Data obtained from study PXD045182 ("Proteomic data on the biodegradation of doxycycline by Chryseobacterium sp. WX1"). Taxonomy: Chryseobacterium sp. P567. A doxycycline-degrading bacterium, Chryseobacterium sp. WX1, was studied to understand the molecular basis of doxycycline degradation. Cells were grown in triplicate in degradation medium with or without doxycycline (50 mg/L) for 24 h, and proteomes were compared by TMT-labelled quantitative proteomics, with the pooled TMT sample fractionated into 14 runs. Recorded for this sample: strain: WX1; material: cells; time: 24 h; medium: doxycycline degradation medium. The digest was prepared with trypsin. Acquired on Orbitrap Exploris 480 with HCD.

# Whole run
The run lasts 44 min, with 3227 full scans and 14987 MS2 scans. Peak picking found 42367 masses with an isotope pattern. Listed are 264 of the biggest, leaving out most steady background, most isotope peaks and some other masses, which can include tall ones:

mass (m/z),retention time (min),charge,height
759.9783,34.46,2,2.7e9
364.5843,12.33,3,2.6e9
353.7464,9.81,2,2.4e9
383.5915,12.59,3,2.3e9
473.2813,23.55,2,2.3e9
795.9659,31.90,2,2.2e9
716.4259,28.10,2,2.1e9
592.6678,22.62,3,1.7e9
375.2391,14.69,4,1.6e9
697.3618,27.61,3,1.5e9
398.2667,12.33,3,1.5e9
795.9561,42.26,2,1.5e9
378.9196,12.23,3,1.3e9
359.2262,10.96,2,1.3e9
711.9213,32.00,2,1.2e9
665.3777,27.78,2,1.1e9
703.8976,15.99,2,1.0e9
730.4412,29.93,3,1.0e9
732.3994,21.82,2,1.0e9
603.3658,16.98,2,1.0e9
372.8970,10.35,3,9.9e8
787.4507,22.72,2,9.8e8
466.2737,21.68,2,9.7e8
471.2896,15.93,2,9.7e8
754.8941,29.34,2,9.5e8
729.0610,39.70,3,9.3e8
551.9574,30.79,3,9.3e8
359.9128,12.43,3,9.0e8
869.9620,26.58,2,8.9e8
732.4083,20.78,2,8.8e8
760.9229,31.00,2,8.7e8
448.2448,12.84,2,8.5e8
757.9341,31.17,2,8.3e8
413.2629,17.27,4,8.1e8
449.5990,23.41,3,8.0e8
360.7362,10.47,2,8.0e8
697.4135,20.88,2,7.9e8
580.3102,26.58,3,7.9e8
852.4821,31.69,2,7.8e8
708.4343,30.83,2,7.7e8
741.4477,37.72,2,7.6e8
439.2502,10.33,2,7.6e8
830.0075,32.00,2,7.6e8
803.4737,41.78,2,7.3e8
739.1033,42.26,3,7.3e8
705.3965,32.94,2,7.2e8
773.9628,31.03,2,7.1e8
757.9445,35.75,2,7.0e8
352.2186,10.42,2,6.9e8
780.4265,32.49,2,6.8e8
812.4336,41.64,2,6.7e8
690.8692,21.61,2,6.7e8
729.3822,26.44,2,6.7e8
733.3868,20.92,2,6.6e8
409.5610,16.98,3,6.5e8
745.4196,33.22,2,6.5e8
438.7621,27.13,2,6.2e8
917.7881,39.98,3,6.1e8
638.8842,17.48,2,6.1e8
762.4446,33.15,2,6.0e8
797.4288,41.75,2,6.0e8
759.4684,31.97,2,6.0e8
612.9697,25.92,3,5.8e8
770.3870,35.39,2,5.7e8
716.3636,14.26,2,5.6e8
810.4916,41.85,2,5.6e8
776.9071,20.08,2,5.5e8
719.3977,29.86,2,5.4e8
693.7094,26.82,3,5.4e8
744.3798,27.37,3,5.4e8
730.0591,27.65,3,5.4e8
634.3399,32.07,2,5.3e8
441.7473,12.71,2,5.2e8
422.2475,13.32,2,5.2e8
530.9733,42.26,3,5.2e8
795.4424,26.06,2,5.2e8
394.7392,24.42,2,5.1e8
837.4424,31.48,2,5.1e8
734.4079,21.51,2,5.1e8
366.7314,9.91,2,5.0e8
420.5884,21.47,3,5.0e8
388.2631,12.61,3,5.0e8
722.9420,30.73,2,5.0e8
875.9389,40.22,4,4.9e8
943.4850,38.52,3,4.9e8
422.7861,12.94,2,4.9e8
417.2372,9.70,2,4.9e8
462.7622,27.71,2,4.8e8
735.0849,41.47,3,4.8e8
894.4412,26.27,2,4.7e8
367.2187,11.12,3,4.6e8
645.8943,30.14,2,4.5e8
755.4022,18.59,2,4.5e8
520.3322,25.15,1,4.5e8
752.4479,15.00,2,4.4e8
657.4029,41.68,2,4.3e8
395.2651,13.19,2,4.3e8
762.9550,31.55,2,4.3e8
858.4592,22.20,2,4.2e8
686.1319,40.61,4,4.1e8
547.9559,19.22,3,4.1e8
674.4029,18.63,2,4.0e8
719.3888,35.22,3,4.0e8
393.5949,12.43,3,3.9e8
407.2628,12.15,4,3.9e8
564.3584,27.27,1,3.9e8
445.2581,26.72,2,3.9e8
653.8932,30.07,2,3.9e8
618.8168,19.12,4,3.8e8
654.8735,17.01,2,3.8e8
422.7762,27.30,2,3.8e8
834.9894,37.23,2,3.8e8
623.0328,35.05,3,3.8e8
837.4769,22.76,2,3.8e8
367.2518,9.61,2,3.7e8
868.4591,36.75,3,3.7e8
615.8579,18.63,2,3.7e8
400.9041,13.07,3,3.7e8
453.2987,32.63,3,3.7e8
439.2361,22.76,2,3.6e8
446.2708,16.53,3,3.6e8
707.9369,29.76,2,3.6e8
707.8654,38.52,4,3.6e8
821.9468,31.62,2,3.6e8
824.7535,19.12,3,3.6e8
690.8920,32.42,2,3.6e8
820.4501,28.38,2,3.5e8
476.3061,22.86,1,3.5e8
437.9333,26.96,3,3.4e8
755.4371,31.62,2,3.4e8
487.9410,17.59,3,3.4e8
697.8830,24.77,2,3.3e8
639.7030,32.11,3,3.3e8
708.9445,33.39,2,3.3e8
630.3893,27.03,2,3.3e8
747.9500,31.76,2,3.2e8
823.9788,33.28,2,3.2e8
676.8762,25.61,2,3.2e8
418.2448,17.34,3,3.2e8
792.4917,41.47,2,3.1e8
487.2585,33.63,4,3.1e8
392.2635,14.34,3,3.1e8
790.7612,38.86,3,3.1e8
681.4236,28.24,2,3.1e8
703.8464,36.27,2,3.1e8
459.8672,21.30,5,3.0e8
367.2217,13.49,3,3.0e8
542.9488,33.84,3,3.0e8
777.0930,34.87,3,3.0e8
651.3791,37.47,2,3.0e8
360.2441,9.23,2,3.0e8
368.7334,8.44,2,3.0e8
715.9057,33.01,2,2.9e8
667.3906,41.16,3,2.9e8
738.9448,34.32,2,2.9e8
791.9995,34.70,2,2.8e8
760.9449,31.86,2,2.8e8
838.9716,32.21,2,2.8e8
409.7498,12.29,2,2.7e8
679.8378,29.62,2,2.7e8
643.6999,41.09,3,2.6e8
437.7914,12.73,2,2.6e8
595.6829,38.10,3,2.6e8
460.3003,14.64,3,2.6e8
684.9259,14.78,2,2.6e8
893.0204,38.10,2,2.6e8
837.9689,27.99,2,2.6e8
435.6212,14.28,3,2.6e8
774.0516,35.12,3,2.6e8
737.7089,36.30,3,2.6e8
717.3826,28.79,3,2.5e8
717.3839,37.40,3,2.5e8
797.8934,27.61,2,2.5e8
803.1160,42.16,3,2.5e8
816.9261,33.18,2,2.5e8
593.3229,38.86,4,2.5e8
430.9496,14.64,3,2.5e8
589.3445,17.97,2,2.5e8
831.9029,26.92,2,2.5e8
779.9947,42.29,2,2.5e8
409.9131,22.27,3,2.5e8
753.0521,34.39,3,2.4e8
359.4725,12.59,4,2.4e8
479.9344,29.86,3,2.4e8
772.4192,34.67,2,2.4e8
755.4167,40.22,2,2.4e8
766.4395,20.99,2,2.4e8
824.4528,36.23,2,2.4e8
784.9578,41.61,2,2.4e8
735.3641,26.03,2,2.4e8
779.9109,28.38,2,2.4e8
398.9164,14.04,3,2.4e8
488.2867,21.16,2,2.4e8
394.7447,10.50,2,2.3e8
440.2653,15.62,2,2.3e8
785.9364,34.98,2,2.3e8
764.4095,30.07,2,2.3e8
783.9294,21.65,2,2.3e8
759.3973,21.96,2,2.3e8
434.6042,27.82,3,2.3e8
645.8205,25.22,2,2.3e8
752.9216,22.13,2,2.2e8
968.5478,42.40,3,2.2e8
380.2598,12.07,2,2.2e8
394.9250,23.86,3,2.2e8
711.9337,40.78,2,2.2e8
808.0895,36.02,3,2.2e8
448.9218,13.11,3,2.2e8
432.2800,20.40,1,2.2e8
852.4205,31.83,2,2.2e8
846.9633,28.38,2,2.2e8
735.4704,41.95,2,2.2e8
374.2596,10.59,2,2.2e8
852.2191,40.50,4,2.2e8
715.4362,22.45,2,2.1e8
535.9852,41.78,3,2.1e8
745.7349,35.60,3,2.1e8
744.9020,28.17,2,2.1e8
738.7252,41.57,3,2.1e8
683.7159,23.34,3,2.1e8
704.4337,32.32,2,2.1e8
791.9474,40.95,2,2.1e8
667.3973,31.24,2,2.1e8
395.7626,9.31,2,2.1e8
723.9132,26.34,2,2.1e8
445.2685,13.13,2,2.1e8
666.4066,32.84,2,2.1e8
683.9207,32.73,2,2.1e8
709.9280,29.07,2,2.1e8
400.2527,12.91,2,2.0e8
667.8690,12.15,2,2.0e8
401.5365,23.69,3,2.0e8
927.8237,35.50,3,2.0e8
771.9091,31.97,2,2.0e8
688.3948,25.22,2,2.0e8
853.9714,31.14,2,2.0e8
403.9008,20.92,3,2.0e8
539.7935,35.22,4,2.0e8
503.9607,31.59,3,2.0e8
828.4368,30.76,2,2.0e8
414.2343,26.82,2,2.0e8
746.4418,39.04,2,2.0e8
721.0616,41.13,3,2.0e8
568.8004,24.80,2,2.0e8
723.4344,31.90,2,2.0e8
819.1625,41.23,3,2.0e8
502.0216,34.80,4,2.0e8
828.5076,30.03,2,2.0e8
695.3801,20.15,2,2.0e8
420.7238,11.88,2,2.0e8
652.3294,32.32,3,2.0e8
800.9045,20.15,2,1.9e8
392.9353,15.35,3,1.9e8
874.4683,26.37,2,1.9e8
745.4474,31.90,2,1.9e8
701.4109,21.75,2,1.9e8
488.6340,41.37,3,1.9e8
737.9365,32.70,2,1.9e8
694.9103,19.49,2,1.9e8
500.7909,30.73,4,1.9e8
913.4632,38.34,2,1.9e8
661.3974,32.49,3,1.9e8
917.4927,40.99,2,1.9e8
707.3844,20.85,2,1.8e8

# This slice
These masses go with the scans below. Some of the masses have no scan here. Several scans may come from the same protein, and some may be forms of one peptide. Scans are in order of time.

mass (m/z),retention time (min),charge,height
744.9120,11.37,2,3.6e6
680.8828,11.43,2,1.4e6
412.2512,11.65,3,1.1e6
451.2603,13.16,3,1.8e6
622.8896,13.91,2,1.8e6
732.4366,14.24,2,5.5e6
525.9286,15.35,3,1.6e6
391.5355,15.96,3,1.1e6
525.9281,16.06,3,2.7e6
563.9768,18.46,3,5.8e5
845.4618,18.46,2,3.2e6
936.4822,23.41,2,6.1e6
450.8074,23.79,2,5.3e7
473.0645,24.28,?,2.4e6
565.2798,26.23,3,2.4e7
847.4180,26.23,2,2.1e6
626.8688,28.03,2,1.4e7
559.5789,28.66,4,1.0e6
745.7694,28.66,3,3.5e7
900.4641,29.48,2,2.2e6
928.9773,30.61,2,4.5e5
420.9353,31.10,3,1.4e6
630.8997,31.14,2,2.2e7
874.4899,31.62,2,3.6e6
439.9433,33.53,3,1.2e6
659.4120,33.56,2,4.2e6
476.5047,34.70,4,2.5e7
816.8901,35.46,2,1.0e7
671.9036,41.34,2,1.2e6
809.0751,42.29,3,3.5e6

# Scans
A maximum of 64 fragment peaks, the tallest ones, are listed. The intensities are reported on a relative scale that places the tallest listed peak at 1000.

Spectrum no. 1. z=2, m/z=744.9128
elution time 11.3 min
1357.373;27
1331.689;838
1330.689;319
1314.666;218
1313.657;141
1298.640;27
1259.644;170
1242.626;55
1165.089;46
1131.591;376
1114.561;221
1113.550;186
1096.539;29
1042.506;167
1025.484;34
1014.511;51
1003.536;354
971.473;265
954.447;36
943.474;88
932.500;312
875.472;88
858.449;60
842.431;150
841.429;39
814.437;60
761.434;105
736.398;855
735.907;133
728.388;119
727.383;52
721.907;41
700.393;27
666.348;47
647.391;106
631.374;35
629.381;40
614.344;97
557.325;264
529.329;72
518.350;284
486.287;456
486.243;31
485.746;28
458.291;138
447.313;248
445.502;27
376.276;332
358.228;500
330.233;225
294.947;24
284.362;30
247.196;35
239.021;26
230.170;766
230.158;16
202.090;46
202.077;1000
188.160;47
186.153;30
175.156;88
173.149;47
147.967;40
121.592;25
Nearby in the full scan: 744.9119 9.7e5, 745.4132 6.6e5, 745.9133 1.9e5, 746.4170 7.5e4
Call: (tmt)-QQAGNNEAAK(tmt)
P(correct): 0.99
Lower-ranked matches: n/a
Peaks accounted for: 230.170 = cleaved tag, 330.233 = a1, 358.228 = b1, 376.276 = y1, 447.313 = y2, 458.291 = a2, 486.287 = b2, 518.350 = y3, 529.329 = a3, 557.325 = b3, 614.344 = b4, 629.381 = y4-H2O, 647.391 = y4, 700.393 = a5, 728.388 = b5, 735.907 = precursor-H2O++, 736.398 = precursor-NH3++, 761.434 = y5, 814.437 = a6, 842.431 = b6, 858.449 = y6-NH3, 875.472 = y6, 932.500 = y7, 943.474 = a7, 954.447 = b7-NH3, 971.473 = b7, 1003.536 = y8, 1014.511 = a8, 1025.484 = b8-NH3, 1042.506 = b8, 1113.550 = b9, 1114.561 = y9-NH3, 1131.591 = y9

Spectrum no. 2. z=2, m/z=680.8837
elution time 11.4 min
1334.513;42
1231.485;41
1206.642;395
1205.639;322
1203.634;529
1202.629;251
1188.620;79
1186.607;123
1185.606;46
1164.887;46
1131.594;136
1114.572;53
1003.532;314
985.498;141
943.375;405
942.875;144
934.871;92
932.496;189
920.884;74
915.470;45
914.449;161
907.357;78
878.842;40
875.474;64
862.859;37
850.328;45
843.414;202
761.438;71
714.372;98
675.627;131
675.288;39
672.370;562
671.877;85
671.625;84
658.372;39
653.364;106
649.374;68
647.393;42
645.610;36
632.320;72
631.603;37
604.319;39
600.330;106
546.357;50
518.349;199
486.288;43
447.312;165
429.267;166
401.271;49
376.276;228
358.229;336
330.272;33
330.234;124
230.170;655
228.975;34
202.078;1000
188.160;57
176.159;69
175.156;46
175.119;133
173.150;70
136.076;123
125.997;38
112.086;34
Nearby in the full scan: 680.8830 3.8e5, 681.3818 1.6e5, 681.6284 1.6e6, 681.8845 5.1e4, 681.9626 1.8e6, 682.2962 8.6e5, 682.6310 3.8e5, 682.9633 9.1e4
Compared with scan 1, this peptide measures about 128.06 Da lighter. Recurring here: scan 1's y1, y2, y3, y4, y5, y6, y7 and y8. Shifted by that mass: that scan's b3 to 429.267 (b2 here), b4 to 486.288 (b3 here), b5 to 600.330 (b4 here), b6 to 714.372 (b5 here), b7 to 843.414 (b6 here).
Call: (tmt)-QAGNNEAAK(tmt)
P(correct): 0.99
Lower-ranked matches: n/a
Peaks accounted for: 230.170 = cleaved tag, 330.234 = a1, 358.229 = b1, 376.276 = y1, 401.271 = a2, 429.267 = b2, 447.312 = y2, 486.288 = b3, 518.349 = y3, 600.330 = b4, 647.393 = y4, 671.877 = precursor-H2O++, 672.370 = precursor-NH3++, 714.372 = b5, 761.438 = y5, 843.414 = b6, 875.474 = y6, 914.449 = b7, 915.470 = y7-NH3, 932.496 = y7, 985.498 = b8, 1003.532 = y8

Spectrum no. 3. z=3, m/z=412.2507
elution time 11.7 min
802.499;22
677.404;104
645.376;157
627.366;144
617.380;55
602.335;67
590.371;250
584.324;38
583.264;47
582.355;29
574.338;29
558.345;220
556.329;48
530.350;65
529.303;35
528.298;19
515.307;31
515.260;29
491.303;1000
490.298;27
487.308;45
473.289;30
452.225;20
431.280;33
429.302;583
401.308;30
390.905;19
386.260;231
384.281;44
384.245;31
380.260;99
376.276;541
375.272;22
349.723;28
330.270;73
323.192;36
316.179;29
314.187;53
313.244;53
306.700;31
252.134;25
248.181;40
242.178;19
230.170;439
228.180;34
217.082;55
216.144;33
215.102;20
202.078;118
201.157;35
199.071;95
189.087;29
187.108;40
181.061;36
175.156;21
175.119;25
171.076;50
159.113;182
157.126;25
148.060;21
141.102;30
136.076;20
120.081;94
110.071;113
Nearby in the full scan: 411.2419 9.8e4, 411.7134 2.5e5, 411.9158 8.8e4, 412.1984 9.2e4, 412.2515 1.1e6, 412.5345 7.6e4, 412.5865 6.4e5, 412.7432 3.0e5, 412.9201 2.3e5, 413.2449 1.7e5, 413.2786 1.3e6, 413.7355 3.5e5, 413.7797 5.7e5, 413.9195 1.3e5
Call: AK(tmt)ESVDK(tmt)
P(correct): 0.99
Lower-ranked matches: n/a
Peaks accounted for: 159.113 = internal SV-CO, 187.108 = internal SV, 189.087 = internal ES-CO, 199.071 = internal ES-H2O, 215.102 = internal VD, 217.082 = internal ES, 230.170 = cleaved tag, 314.187 = b4-H2O++, 323.192 = b4++, 376.276 = y1, 401.308 = a2, 429.302 = b2, 473.289 = y2-H2O, 487.308 = internal K(tmt)E, 491.303 = y2, 530.350 = a3, 556.329 = internal K(tmt)ES-H2O, 558.345 = b3, 574.338 = internal K(tmt)ES, 582.355 = y6++, 590.371 = y3, 617.380 = a4, 627.366 = b4-H2O, 645.376 = b4, 677.404 = y4

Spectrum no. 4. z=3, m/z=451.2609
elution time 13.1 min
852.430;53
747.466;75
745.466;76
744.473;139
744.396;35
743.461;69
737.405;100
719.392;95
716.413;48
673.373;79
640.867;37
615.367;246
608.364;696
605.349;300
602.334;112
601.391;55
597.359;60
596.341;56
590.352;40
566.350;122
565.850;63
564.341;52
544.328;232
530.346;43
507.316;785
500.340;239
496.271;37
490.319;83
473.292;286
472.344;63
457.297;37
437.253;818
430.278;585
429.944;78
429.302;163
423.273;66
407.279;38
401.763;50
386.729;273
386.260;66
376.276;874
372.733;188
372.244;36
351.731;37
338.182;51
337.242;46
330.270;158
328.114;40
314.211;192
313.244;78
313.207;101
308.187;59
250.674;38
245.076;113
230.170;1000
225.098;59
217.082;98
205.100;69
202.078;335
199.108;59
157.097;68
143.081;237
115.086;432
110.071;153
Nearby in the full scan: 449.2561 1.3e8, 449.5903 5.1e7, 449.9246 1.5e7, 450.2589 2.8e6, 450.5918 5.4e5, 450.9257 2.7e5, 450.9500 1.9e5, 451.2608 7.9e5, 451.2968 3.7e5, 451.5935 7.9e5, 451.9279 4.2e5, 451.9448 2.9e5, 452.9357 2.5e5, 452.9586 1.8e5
Call: AAK(tmt)DETMK(tmt)
P(correct): 0.99
Lower-ranked matches: n/a
Peaks accounted for: 115.086 = a2, 143.081 = b2, 217.082 = internal DE-CO, 230.170 = cleaved tag, 245.076 = internal DE, 250.674 = b3++, 308.187 = b4++, 376.276 = y1, 429.302 = internal AK(tmt), 472.344 = a3, 473.292 = internal K(tmt)D, 500.340 = b3, 507.316 = y2, 544.328 = internal AK(tmt)D, 590.352 = y3-H2O, 596.341 = y6-H2O++, 597.359 = b4-H2O, 602.334 = internal K(tmt)DE, 605.349 = y6++, 608.364 = y3, 615.367 = b4, 640.867 = y7++, 673.373 = internal AK(tmt)DE, 719.392 = y4-H2O, 737.405 = y4, 852.430 = y5

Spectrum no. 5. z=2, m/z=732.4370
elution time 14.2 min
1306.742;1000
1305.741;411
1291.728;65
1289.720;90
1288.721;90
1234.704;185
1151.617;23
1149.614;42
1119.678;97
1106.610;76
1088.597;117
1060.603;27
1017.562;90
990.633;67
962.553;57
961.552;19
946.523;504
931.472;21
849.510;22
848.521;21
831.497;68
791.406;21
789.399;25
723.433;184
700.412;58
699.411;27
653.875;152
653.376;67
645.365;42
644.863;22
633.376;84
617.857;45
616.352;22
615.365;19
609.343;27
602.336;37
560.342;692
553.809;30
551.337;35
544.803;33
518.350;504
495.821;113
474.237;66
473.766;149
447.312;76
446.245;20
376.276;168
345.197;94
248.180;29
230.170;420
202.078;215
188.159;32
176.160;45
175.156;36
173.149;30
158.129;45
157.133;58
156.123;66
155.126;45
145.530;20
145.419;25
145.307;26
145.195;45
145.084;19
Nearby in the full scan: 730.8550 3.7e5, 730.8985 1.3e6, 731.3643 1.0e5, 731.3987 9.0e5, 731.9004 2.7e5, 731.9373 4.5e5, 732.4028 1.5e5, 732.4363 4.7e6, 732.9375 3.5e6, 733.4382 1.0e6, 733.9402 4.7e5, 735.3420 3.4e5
Call: (tmt)-DEK(tmt)DAAK(tmt)
P(correct): 0.85
Lower-ranked matches: n/a
Peaks accounted for: 230.170 = cleaved tag, 345.197 = b1, 376.276 = y1, 446.245 = a2, 447.312 = y2, 473.766 = b4++, 474.237 = b2, 495.821 = y5++, 518.350 = y3, 544.803 = b6++, 551.337 = y6-H2O++, 560.342 = y6++, 602.336 = internal EK(tmt)D, 615.365 = y4-H2O, 616.352 = y4-NH3, 633.376 = y4, 723.433 = precursor-H2O++, 831.497 = b3, 946.523 = b4, 990.633 = y5, 1017.562 = b5, 1060.603 = a6, 1088.597 = b6, 1119.678 = y6

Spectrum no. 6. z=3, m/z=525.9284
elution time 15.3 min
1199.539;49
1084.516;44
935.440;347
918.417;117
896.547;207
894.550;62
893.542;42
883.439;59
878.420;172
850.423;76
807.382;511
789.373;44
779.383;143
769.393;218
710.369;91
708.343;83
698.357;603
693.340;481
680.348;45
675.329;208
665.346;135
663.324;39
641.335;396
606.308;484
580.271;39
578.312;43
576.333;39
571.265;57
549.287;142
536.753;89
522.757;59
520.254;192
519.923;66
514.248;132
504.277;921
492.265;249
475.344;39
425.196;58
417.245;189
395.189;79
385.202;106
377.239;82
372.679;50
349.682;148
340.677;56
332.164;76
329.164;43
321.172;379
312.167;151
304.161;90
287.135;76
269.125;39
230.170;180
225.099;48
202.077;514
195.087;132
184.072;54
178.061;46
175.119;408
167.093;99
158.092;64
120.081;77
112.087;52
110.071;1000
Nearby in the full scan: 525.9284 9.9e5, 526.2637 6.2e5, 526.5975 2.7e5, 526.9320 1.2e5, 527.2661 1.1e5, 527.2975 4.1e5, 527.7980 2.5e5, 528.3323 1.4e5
Call: (tmt)-FN(deam)GGSNAGHSIER
P(correct): 0.99
Lower-ranked matches: n/a
Peaks accounted for: 110.071 = immonium H, 112.087 = immonium R-NH3, 120.081 = immonium F, 158.092 = y1-NH3, 167.093 = internal GH-CO, 175.119 = y1, 195.087 = internal GH, 225.099 = internal HS, 230.170 = cleaved tag, 287.135 = y2-NH3, 304.161 = y2, 312.167 = y5-H2O++, 321.172 = y5++, 340.677 = y6-H2O++, 349.682 = y6++, 377.239 = b1, 385.202 = y7++, 417.245 = y3, 492.265 = b2, 504.277 = y4, 514.248 = y10++, 519.923 = precursor-H2O+++, 520.254 = precursor-NH3+++, 536.753 = b9++, 549.287 = b3, 571.265 = b10-H2O++, 578.312 = a4, 580.271 = b10++, 606.308 = b4, 641.335 = y5, 665.346 = a5, 675.329 = b5-H2O, 680.348 = y6-H2O, 693.340 = b5, 698.357 = y6, 769.393 = y7, 779.383 = a6, 789.373 = b6-H2O, 807.382 = b6, 850.423 = a7, 878.420 = b7, 883.439 = y8, 918.417 = b8-NH3, 935.440 = b8, 1084.516 = y11, 1199.539 = y12

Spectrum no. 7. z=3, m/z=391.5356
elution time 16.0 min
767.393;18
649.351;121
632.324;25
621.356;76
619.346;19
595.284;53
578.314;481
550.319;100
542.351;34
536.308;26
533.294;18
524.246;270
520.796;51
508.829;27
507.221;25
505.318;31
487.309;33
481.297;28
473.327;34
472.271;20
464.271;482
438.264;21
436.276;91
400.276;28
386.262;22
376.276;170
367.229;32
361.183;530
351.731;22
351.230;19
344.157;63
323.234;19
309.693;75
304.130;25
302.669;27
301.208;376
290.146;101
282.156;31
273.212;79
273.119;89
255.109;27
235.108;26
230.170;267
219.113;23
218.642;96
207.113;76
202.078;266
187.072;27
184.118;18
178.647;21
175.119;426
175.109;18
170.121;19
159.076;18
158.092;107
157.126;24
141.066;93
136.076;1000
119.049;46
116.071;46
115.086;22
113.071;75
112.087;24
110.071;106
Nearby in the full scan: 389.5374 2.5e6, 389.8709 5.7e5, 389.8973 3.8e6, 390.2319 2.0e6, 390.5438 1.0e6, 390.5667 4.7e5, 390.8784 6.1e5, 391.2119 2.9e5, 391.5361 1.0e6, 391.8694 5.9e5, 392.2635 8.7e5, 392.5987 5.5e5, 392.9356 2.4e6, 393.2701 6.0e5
Call: (tmt)-AYNAYADR
P(correct): 0.99
Lower-ranked matches: n/a
Peaks accounted for: 112.087 = immonium R-NH3, 136.076 = immonium Y, 158.092 = y1-NH3, 159.076 = internal AD-CO, 175.119 = y1, 187.072 = internal AD, 207.113 = internal AY-CO, 230.170 = cleaved tag, 235.108 = internal AY, 273.119 = y2-NH3, 273.212 = a1, 290.146 = y2, 301.208 = b1, 344.157 = y3-NH3, 361.183 = y3, 436.276 = a2, 464.271 = b2, 507.221 = y4-NH3, 524.246 = y4, 550.319 = a3, 578.314 = b3, 595.284 = y5, 621.356 = a4, 632.324 = b4-NH3, 649.351 = b4

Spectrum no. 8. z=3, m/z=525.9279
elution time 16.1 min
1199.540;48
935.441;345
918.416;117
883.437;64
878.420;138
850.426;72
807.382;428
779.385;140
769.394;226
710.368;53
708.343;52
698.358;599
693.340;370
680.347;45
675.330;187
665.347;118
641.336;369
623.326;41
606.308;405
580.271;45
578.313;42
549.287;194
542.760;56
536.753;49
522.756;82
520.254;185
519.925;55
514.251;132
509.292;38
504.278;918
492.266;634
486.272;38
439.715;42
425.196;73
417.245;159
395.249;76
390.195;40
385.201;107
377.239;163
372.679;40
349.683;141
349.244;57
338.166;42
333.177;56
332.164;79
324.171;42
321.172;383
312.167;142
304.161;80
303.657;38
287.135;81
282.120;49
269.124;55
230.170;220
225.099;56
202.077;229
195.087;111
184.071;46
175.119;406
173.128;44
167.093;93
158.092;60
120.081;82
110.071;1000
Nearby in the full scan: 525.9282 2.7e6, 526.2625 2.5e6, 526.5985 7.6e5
Same precursor as scan 6. Shared peaks include scan 6's y5++, y6, y6++, y7, y7++, y8, y10++ and y12.
Call: (tmt)-FN(deam)GGSNAGHSIER
P(correct): 0.99
Lower-ranked matches: n/a
Peaks accounted for: 110.071 = immonium H, 120.081 = immonium F, 158.092 = y1-NH3, 167.093 = internal GH-CO, 175.119 = y1, 195.087 = internal GH, 225.099 = internal HS, 230.170 = cleaved tag, 282.120 = internal GHS, 287.135 = y2-NH3, 304.161 = y2, 312.167 = y5-H2O++, 321.172 = y5++, 349.244 = a1, 349.683 = y6++, 377.239 = b1, 385.201 = y7++, 417.245 = y3, 486.272 = y4-H2O, 492.266 = b2, 504.278 = y4, 514.251 = y10++, 519.925 = precursor-H2O+++, 520.254 = precursor-NH3+++, 536.753 = b9++, 542.760 = y11++, 549.287 = b3, 578.313 = a4, 580.271 = b10++, 606.308 = b4, 623.326 = y5-H2O, 641.336 = y5, 665.347 = a5, 675.330 = b5-H2O, 680.347 = y6-H2O, 693.340 = b5, 698.358 = y6, 769.394 = y7, 779.385 = a6, 807.382 = b6, 850.426 = a7, 878.420 = b7, 883.437 = y8, 918.416 = b8-NH3, 935.441 = b8, 1199.540 = y12

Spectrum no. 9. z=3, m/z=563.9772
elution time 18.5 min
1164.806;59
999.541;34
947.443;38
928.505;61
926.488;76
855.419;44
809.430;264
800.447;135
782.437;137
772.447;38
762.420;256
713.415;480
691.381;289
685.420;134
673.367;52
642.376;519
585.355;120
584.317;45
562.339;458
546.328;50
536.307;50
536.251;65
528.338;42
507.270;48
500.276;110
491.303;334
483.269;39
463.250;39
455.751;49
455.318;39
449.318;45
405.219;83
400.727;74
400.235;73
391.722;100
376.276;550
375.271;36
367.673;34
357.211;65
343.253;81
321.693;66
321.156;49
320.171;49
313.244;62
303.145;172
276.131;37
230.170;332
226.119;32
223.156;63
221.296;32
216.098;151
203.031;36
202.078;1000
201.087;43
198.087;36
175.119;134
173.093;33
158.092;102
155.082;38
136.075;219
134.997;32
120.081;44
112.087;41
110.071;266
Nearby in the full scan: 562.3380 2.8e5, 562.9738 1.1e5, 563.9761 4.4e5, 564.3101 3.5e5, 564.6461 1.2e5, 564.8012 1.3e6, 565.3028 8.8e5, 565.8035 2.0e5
Call: (tmt)-IAGGGGASQAEADK(tmt)
P(correct): 0.99
Lower-ranked matches: n/a
Peaks accounted for: 173.093 = internal AE-CO, 198.087 = internal SQ-H2O, 201.087 = internal AE, 216.098 = internal SQ, 230.170 = cleaved tag, 343.253 = b1, 376.276 = y1, 491.303 = y2, 528.338 = b4, 562.339 = y3, 585.355 = b5, 642.376 = b6, 673.367 = y4-H2O, 685.420 = a7, 691.381 = y4, 713.415 = b7, 762.420 = y5, 772.447 = a8, 782.437 = b8-H2O, 800.447 = b8, 928.505 = b9, 999.541 = b10

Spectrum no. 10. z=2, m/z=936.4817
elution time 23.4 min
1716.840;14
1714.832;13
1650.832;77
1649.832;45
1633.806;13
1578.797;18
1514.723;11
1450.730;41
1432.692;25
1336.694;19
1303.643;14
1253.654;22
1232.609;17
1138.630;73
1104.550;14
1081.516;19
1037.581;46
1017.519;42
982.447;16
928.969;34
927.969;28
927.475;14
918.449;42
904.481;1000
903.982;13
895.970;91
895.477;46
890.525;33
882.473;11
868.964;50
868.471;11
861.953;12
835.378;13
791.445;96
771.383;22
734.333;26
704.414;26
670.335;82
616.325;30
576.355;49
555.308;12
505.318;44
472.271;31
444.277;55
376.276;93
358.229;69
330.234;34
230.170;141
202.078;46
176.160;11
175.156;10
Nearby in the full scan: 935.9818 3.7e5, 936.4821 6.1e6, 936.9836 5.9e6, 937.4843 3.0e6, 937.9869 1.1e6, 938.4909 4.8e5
Call: (tmt)-QNM(ox)DTFVSQAEK(tmt)
P(correct): 0.99
Lower-ranked matches: n/a
Peaks accounted for: 230.170 = cleaved tag, 330.234 = a1, 358.229 = b1, 376.276 = y1, 444.277 = a2, 472.271 = b2, 505.318 = y2, 555.308 = b3-CH4SO, 576.355 = y3, 670.335 = b4-CH4SO, 704.414 = y4, 734.333 = b4, 771.383 = b5-CH4SO, 791.445 = y5, 835.378 = b5, 904.481 = precursor-CH4SO++, 918.449 = b6-CH4SO, 927.475 = precursor-H2O++, 927.969 = precursor-NH3++, 982.447 = b6, 1017.519 = b7-CH4SO, 1037.581 = y7, 1081.516 = b7, 1104.550 = b8-CH4SO, 1138.630 = y8, 1232.609 = b9-CH4SO, 1253.654 = y9, 1303.643 = b10-CH4SO, 1336.694 = y10-CH4SO, 1432.692 = b11-CH4SO, 1450.730 = y11-CH4SO, 1514.723 = y11

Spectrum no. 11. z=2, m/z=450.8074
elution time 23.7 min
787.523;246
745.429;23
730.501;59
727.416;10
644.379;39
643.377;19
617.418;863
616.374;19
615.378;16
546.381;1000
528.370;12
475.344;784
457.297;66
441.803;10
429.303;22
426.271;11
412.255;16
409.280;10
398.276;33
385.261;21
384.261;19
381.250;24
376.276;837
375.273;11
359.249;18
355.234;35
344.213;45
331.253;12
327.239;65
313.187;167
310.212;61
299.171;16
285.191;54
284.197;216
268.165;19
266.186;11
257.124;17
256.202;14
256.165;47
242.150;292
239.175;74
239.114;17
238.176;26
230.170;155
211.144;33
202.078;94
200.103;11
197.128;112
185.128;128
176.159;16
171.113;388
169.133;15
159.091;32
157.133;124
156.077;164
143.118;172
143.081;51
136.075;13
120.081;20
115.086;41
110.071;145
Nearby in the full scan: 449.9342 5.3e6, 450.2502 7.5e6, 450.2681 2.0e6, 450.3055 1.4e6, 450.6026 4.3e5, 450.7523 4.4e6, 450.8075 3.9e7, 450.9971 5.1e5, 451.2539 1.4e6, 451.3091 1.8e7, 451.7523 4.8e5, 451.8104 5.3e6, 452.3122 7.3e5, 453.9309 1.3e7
Call: IGLAAVK(tmt)
P(correct): 0.99
Lower-ranked matches: n/a
Peaks accounted for: 115.086 = internal AA-CO, 143.081 = internal AA, 143.118 = a2, 157.133 = internal LA-CO, 171.113 = b2, 185.128 = internal LA, 230.170 = cleaved tag, 242.150 = internal GLA, 256.165 = internal LAA, 256.202 = a3, 266.186 = b3-H2O, 284.197 = b3, 313.187 = internal GLAA, 327.239 = a4, 355.234 = b4, 359.249 = y1-NH3, 376.276 = y1, 398.276 = a5, 426.271 = b5, 441.803 = precursor-H2O++, 475.344 = y2, 528.370 = y3-H2O, 546.381 = y3, 617.418 = y4, 730.501 = y5, 787.523 = y6

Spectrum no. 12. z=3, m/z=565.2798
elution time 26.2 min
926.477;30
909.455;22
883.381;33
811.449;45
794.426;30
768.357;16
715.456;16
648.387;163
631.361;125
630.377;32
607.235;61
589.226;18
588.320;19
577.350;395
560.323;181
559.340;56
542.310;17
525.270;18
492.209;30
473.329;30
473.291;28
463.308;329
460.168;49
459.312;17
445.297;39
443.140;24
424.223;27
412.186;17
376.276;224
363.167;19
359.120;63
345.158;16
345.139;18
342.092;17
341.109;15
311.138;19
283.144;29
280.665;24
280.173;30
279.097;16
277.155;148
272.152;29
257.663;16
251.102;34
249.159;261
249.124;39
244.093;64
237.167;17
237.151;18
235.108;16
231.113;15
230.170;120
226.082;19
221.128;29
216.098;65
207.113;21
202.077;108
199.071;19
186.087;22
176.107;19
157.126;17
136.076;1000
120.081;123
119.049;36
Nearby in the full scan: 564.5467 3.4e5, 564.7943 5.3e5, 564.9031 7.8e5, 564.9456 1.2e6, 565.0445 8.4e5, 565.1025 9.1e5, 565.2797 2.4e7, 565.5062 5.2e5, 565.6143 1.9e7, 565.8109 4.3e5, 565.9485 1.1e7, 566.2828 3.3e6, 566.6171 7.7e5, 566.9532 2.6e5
Call: LYFTNEDYANSK(tmt)
P(correct): 0.99
Lower-ranked matches: n/a
Peaks accounted for: 120.081 = immonium F, 136.076 = immonium Y, 186.087 = internal AN, 207.113 = internal YA-CO, 216.098 = internal TN, 221.128 = internal FT-CO, 226.082 = internal NE-H2O, 230.170 = cleaved tag, 231.113 = internal FT-H2O, 235.108 = internal YA, 244.093 = internal NE, 249.124 = internal FT, 249.159 = a2, 251.102 = internal DY-CO, 277.155 = b2, 279.097 = internal DY, 280.173 = y3-H2O++, 280.665 = y3-NH3++, 283.144 = internal YF-CO, 311.138 = internal YF, 341.109 = internal NED-H2O, 345.139 = internal TNE, 345.158 = internal FTN-H2O, 359.120 = internal NED, 363.167 = internal FTN, 376.276 = y1, 412.186 = internal YFT, 424.223 = b3, 445.297 = y2-H2O, 460.168 = internal TNED, 463.308 = y2, 492.209 = internal FTNE, 525.270 = b4, 559.340 = y3-H2O, 560.323 = y3-NH3, 577.350 = y3, 630.377 = y4-H2O, 631.361 = y4-NH3, 648.387 = y4, 768.357 = b6, 794.426 = y5-NH3, 811.449 = y5, 883.381 = b7, 909.455 = y6-NH3, 926.477 = y6

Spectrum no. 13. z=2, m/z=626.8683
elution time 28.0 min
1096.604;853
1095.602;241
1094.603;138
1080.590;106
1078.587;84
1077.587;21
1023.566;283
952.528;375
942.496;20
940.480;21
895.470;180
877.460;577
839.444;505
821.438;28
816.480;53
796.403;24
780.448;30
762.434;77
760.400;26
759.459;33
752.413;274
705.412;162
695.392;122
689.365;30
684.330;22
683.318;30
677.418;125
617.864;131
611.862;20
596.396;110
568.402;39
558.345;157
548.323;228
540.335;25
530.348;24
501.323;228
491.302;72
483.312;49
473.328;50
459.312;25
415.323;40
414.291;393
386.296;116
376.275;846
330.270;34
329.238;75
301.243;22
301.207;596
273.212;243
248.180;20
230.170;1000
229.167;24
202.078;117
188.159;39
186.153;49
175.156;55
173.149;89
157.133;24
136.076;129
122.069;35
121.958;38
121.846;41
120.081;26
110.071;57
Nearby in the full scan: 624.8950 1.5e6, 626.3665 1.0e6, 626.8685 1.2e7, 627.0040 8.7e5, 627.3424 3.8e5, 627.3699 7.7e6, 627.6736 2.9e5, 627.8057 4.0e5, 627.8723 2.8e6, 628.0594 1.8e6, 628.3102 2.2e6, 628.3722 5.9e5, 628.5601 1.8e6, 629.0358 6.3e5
Call: (tmt)-ALSGFGDK(tmt)
P(correct): 0.99
Lower-ranked matches: n/a
Peaks accounted for: 120.081 = immonium F, 230.170 = cleaved tag, 273.212 = a1, 301.207 = b1, 376.275 = y1, 386.296 = a2, 414.291 = b2, 473.328 = a3, 483.312 = b3-H2O, 491.302 = y2, 501.323 = b3, 530.348 = a4, 540.335 = b4-H2O, 548.323 = y3, 558.345 = b4, 617.864 = precursor-H2O++, 677.418 = a5, 695.392 = y4, 705.412 = b5, 752.413 = y5, 762.434 = b6, 821.438 = y6-H2O, 839.444 = y6, 877.460 = b7, 952.528 = y7

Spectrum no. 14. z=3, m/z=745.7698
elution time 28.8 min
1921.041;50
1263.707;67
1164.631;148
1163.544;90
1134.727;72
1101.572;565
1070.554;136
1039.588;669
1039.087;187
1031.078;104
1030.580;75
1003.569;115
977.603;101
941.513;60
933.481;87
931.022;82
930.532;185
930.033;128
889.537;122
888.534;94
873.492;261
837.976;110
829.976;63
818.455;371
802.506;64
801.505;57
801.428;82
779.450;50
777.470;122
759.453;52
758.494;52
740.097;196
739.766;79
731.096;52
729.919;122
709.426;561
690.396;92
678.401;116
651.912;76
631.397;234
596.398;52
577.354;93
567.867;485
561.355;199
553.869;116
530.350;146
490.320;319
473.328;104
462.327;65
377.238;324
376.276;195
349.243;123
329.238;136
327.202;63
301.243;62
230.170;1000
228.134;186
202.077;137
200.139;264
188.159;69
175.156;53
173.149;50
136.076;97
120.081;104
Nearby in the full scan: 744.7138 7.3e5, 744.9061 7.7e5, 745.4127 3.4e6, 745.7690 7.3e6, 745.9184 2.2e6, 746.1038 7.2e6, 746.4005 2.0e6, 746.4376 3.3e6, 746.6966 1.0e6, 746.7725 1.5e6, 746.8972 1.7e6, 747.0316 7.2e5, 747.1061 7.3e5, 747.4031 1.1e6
Call: (tmt)-FISTVK(tmt)PADQEANK(tmt)
P(correct): 0.99
Lower-ranked matches: n/a
Peaks accounted for: 120.081 = immonium F, 230.170 = cleaved tag, 349.243 = a1, 376.276 = y1, 377.238 = b1, 462.327 = a2, 490.320 = b2, 561.355 = y3, 567.867 = b6++, 577.354 = b3, 651.912 = b8++, 678.401 = b4, 690.396 = y4, 709.426 = b9++, 729.919 = y9++, 739.766 = precursor-H2O+++, 740.097 = precursor-NH3+++, 759.453 = b5-H2O, 777.470 = b5, 779.450 = y10++, 801.428 = y5-NH3, 818.455 = y5, 829.976 = y11++, 837.976 = b11++, 873.492 = b12++, 930.033 = y13++, 930.532 = y13++ M+1, 933.481 = y6, 1101.572 = y8, 1134.727 = b6

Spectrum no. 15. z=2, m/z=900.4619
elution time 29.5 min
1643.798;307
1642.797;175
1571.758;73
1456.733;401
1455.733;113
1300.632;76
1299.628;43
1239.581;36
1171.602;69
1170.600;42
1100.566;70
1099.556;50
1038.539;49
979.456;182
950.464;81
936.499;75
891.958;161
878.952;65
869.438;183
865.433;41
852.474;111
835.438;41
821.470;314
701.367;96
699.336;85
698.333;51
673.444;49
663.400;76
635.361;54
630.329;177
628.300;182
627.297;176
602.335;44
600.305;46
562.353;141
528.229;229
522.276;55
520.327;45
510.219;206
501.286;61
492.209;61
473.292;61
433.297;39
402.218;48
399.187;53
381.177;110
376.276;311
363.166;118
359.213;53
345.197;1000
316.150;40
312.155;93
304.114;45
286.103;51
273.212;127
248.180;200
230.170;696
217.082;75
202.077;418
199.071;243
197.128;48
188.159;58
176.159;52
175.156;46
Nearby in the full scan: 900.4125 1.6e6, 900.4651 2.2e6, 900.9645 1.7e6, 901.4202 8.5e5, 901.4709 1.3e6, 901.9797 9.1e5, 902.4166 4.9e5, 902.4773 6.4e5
Call: (tmt)-N(deam)GVEAYDGTTWK(tmt)
P(correct): 0.99
Lower-ranked matches: n/a
Peaks accounted for: 230.170 = cleaved tag, 345.197 = b1, 376.276 = y1, 402.218 = b2, 473.292 = a3, 501.286 = b3, 562.353 = y2, 602.335 = a4, 630.329 = b4, 663.400 = y3, 701.367 = b5, 821.470 = y5, 891.958 = precursor-NH3++, 936.499 = y6, 979.456 = b7, 1099.556 = y7, 1170.600 = y8, 1455.733 = y11

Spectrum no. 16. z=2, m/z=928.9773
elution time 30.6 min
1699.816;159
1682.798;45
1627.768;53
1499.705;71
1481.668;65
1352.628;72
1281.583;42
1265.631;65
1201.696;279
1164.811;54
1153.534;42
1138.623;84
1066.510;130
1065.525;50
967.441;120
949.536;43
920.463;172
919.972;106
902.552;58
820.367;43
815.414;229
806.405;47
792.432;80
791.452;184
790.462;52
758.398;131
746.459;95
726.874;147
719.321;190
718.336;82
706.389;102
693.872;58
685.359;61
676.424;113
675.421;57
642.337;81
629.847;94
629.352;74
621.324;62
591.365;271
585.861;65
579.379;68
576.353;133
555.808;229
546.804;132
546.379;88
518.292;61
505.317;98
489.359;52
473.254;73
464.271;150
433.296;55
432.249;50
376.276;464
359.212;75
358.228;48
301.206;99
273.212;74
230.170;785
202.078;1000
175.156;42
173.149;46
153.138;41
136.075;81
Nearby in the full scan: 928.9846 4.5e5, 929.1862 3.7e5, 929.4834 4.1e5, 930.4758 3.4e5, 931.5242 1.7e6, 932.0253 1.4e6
Against scan 10, the neutral mass is about 15.01 Da lighter. Shared peaks include that scan's b1, y1, y2, y3, y5 and y8. Moved by the same mass: scan 10's b4 to 719.321, b5 to 820.367, b6 to 967.441, b7 to 1066.510, y11 to 1499.705.
Call: (tmt)-QN(deam)MDTFVSQAEK(tmt)
P(correct): 0.85
Lower-ranked matches: (tmt)-Q(deam)NMDTFVSQAEK(tmt) (0.10)
The fragments leave the site open.
Fragments explained for the first candidate: 230.170 = cleaved tag, 358.228 = b1, 376.276 = y1, 473.254 = b2, 505.317 = y2, 576.353 = y3, 719.321 = b4, 791.452 = y5, 820.367 = b5, 919.972 = precursor-H2O++, 920.463 = precursor-NH3++, 967.441 = b6, 1066.510 = b7, 1138.623 = y8, 1153.534 = b8, 1281.583 = b9, 1352.628 = b10, 1481.668 = b11, 1499.705 = y11

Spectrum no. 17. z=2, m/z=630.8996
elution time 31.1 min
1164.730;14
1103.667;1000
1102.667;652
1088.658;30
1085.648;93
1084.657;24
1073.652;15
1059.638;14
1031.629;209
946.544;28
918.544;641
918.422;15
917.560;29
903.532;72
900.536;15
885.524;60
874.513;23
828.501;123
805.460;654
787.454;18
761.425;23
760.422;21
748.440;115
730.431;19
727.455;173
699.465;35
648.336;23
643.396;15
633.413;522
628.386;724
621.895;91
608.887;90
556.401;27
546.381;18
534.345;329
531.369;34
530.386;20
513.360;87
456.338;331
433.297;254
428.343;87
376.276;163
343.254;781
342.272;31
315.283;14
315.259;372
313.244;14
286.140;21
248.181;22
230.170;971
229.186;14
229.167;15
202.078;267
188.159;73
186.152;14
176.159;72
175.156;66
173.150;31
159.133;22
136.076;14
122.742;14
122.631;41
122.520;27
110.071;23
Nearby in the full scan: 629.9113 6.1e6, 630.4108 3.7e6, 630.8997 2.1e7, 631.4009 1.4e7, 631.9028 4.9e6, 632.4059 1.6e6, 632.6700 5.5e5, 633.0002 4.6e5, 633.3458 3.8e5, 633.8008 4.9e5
Call: (tmt)-LIGDVTGK(tmt)
P(correct): 0.99
Lower-ranked matches: n/a
Peaks accounted for: 230.170 = cleaved tag, 286.140 = internal IGD, 315.259 = a1, 343.254 = b1, 376.276 = y1, 428.343 = a2, 433.297 = y2, 456.338 = b2, 513.360 = b3, 534.345 = y3, 621.895 = precursor-H2O++, 628.386 = b4, 633.413 = y4, 699.465 = a5, 727.455 = b5, 730.431 = y5-H2O, 748.440 = y5, 787.454 = y6-H2O, 805.460 = y6, 828.501 = b6, 885.524 = b7, 900.536 = y7-H2O, 918.544 = y7

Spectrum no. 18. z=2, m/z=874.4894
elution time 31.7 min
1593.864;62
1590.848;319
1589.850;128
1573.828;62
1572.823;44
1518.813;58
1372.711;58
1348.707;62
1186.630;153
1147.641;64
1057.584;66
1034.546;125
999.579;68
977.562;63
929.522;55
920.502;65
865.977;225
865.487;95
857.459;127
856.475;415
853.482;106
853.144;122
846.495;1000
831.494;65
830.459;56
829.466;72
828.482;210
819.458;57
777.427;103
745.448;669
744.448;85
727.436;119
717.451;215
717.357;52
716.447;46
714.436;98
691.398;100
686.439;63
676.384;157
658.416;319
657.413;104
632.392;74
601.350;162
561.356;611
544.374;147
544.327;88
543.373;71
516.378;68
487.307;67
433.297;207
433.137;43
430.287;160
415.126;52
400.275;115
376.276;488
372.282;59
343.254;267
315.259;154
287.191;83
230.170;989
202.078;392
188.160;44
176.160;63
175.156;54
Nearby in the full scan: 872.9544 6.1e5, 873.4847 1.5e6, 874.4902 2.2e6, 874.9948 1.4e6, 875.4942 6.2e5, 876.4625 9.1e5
Call: (tmt)-GLSNINTQEWK(tmt)
P(correct): 0.99
Lower-ranked matches: n/a
Peaks accounted for: 230.170 = cleaved tag, 287.191 = b1, 372.282 = a2, 376.276 = y1, 400.275 = b2, 487.307 = b3, 601.350 = b4, 686.439 = a5, 691.398 = y3, 714.436 = b5, 819.458 = y4, 828.482 = b6, 865.487 = precursor-H2O++, 865.977 = precursor-NH3++, 920.502 = y5, 929.522 = b7, 1034.546 = y6, 1057.584 = b8, 1147.641 = y7, 1186.630 = b9, 1348.707 = y9, 1372.711 = b10

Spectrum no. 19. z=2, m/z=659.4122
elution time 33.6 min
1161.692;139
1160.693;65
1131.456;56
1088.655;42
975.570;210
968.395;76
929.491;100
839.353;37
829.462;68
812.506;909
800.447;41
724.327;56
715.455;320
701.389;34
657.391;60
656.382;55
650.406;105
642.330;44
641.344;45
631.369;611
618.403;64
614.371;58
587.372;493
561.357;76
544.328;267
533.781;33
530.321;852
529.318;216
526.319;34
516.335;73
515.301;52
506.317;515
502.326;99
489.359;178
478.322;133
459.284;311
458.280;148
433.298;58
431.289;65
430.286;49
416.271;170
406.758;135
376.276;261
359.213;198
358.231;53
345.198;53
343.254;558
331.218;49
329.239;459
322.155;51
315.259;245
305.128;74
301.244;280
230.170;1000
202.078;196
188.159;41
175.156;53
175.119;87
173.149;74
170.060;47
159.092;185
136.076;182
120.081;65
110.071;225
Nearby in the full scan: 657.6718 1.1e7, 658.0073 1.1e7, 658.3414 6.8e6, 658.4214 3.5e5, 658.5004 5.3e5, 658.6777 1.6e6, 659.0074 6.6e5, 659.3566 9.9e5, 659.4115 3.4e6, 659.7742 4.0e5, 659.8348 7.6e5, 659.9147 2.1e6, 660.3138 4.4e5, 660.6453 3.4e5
Call: (tmt)-LYPPELK(tmt)
P(correct): 0.99
Lower-ranked matches: n/a
Peaks accounted for: 136.076 = immonium Y, 230.170 = cleaved tag, 315.259 = a1, 343.254 = b1, 358.231 = y4++, 376.276 = y1, 406.758 = y5++, 478.322 = a2, 489.359 = y2, 506.317 = b2, 618.403 = y3, 650.406 = precursor-H2O++, 715.455 = y4, 812.506 = y5, 829.462 = b5, 975.570 = y6

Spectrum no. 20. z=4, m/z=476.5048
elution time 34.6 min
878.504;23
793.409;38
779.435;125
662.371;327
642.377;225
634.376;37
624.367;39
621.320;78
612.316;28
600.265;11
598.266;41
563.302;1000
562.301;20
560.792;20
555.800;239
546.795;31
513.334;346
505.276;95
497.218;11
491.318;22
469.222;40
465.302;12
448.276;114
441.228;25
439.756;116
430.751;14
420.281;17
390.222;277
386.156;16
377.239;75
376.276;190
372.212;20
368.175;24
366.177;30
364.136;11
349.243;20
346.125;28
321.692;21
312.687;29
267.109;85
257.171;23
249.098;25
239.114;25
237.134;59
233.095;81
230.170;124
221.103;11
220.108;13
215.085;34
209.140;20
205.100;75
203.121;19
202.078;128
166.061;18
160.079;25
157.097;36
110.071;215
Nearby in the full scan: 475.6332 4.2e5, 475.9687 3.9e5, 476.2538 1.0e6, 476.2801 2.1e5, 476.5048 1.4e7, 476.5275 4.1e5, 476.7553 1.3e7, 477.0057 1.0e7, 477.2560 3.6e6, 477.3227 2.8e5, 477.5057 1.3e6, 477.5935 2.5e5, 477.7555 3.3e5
Call: (tmt)-FADVMTMVHEHK(tmt)
P(correct): 0.99
Lower-ranked matches: n/a
Peaks accounted for: 110.071 = immonium H, 205.100 = internal MT-CO, 209.140 = internal VH-CO, 215.085 = internal MT-H2O, 230.170 = cleaved tag, 233.095 = internal MT, 237.134 = internal VH, 239.114 = internal HE-CO, 249.098 = internal HE-H2O, 257.171 = y2++, 267.109 = internal HE, 312.687 = y3-H2O++, 321.692 = y3++, 346.125 = internal MTM-H2O, 349.243 = a1, 364.136 = internal MTM, 366.177 = internal VHE, 368.175 = internal MVH, 376.276 = y1, 377.239 = b1, 390.222 = y4++, 420.281 = a2, 430.751 = y5-H2O++, 439.756 = y5++, 448.276 = b2, 469.222 = internal TMVH, 497.218 = internal MVHE, 505.276 = y6++, 513.334 = y2, 546.795 = y7-H2O++, 555.800 = y7++, 563.302 = b3, 612.316 = y8-H2O++, 621.320 = y8++, 624.367 = y3-H2O, 634.376 = a4, 642.377 = y3, 662.371 = b4, 779.435 = y4, 793.409 = b5, 878.504 = y5

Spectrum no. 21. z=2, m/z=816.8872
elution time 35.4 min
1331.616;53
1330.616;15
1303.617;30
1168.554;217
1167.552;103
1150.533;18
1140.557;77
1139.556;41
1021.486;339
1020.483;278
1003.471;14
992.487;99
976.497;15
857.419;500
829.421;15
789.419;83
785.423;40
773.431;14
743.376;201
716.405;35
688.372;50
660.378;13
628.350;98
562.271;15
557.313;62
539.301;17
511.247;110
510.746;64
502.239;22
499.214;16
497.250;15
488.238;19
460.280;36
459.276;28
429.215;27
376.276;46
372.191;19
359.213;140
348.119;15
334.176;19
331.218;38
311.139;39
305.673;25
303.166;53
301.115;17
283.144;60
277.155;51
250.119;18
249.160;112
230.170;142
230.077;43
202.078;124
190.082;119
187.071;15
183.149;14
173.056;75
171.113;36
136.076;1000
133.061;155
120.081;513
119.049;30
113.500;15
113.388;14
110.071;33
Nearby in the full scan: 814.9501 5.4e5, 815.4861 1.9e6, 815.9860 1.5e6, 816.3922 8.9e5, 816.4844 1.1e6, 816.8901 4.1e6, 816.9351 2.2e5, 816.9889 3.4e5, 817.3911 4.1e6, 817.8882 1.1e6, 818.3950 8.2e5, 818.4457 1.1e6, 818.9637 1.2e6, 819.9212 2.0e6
Call: (tmt)-EPSAENYFYLGN
P(correct): 0.99
Lower-ranked matches: n/a
Peaks accounted for: 120.081 = immonium F, 133.061 = y1, 136.076 = immonium Y, 171.113 = internal LG, 173.056 = y2-NH3, 190.082 = y2, 230.170 = cleaved tag, 249.160 = internal YL-CO, 277.155 = internal YL, 283.144 = internal YF-CO, 303.166 = y3, 311.139 = internal YF, 331.218 = a1, 334.176 = internal YLG, 359.213 = b1, 499.214 = internal PSAEN, 743.376 = b5, 829.421 = a6, 857.419 = b6, 992.487 = a7, 1020.483 = b7, 1021.486 = b7 M+1, 1139.556 = a8, 1150.533 = b8-NH3, 1167.552 = b8, 1330.616 = b9

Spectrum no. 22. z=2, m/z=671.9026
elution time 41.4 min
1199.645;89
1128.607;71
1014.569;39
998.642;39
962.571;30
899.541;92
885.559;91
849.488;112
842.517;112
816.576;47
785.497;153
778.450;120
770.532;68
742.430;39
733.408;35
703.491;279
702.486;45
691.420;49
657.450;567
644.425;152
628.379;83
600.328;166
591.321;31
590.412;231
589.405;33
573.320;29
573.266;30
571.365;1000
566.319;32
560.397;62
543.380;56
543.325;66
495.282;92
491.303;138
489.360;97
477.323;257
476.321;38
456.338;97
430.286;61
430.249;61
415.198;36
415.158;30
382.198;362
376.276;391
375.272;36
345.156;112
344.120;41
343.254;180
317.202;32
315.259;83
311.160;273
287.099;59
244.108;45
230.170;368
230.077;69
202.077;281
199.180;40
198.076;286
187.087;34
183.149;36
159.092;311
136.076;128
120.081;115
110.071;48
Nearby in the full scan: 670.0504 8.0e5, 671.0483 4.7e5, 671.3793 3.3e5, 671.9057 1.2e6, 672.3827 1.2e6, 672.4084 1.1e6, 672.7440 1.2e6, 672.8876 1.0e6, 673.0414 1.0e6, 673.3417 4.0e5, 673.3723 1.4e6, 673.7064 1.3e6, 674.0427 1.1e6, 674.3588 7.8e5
Call: TGWLDLPALK(tmt)
P(correct): 0.99
Lower-ranked matches: n/a
Peaks accounted for: 159.092 = immonium W, 230.170 = cleaved tag, 345.156 = b3, 376.276 = y1, 415.198 = internal WLD, 489.360 = y2, 560.397 = y3, 573.266 = b5, 657.450 = y4, 770.532 = y5, 885.559 = y6, 998.642 = y7

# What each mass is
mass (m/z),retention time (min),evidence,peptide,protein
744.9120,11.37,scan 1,(tmt)-QQAGNNEAAK(tmt),Tetratricopeptide repeat protein (A0A411DI06)
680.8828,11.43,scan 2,(tmt)-QAGNNEAAK(tmt),Tetratricopeptide repeat protein (A0A411DI06)
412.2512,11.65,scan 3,AK(tmt)ESVDK(tmt),Tetratricopeptide repeat protein (A0A411DI06)
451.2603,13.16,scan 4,AAK(tmt)DETMK(tmt),Tetratricopeptide repeat protein (A0A411DI06)
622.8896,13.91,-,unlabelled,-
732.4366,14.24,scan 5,(tmt)-DEK(tmt)DAAK(tmt),Tetratricopeptide repeat protein (A0A411DI06)
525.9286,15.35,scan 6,(tmt)-FN(deam)GGSNAGHSIER,purA
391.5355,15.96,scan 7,(tmt)-AYNAYADR,Tetratricopeptide repeat protein (A0A411DI06)
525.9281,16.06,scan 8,(tmt)-FN(deam)GGSNAGHSIER,purA
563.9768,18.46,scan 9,(tmt)-IAGGGGASQAEADK(tmt),Tetratricopeptide repeat protein (A0A411DI06)
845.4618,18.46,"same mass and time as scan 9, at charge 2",(tmt)-IAGGGGASQAEADK(tmt),Tetratricopeptide repeat protein (A0A411DI06)
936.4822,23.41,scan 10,(tmt)-QNM(ox)DTFVSQAEK(tmt),a variant or close relative of Tetratricopeptide repeat protein (A0A411DI06)
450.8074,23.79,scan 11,IGLAAVK(tmt),Tetratricopeptide repeat protein (A0A411DI06)
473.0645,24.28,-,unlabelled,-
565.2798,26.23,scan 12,LYFTNEDYANSK(tmt),Tetratricopeptide repeat protein (A0A411DI06)
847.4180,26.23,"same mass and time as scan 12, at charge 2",LYFTNEDYANSK(tmt),Tetratricopeptide repeat protein (A0A411DI06)
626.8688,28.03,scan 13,(tmt)-ALSGFGDK(tmt),Anion permease (A0AAD0YW82)
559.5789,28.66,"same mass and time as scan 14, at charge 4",(tmt)-FISTVK(tmt)PADQEANK(tmt),Tetratricopeptide repeat protein (A0A411DI06)
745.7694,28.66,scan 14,(tmt)-FISTVK(tmt)PADQEANK(tmt),Tetratricopeptide repeat protein (A0A411DI06)
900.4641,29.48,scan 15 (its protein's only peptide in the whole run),(tmt)-N(deam)GVEAYDGTTWK(tmt),Rhodanese-like domain-containing protein (A0AAD0YXQ3) (rests on one peptide)
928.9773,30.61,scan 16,(tmt)-QN(deam)MDTFVSQAEK(tmt) (site uncertain),a variant or close relative of Tetratricopeptide repeat protein (A0A411DI06)
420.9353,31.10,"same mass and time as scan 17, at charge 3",(tmt)-LIGDVTGK(tmt),ribose-phosphate diphosphokinase (A0A411DRL4)
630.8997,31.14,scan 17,(tmt)-LIGDVTGK(tmt),ribose-phosphate diphosphokinase (A0A411DRL4)
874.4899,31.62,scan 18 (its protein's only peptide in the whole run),(tmt)-GLSNINTQEWK(tmt),TonB-dependent receptor (A0A411DMJ7) (rests on one peptide)
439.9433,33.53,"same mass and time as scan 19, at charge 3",(tmt)-LYPPELK(tmt),Anion permease (A0AAD0YW82)
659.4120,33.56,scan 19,(tmt)-LYPPELK(tmt),Anion permease (A0AAD0YW82)
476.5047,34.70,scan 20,(tmt)-FADVMTMVHEHK(tmt),ribose-phosphate diphosphokinase (A0A411DRL4)
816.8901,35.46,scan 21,(tmt)-EPSAENYFYLGN,a variant or close relative of Tetratricopeptide repeat protein (A0A411DI06)
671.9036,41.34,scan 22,TGWLDLPALK(tmt),purA
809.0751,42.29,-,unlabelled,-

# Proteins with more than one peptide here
- Scans 1, 2, 3, 4, 5, 7, 9, 10, 11, 12, 14, 16 and 21: 12 peptides of Tetratricopeptide repeat protein (EU348_01945, A0A411DI06, Chryseobacterium indologenes) or of its close relatives.
- Scans 6, 8 and 22: 2 peptides of Adenylosuccinate synthetase (purA, A0A411DHZ1, Chryseobacterium indologenes). These scans cover residues 31-43 and 307-316 of its 425 residues.
- Scans 13 and 19: 2 peptides of Anion permease (EG352_09910, A0AAD0YW82, Chryseobacterium indologenes). These scans cover residues 82-89 and 245-251 of its 476 residues.
- Scans 17 and 20: 2 peptides of ribose-phosphate diphosphokinase (EU348_18170, A0A411DRL4, Chryseobacterium indologenes). These scans cover residues 206-213 and 293-304 of its 312 residues.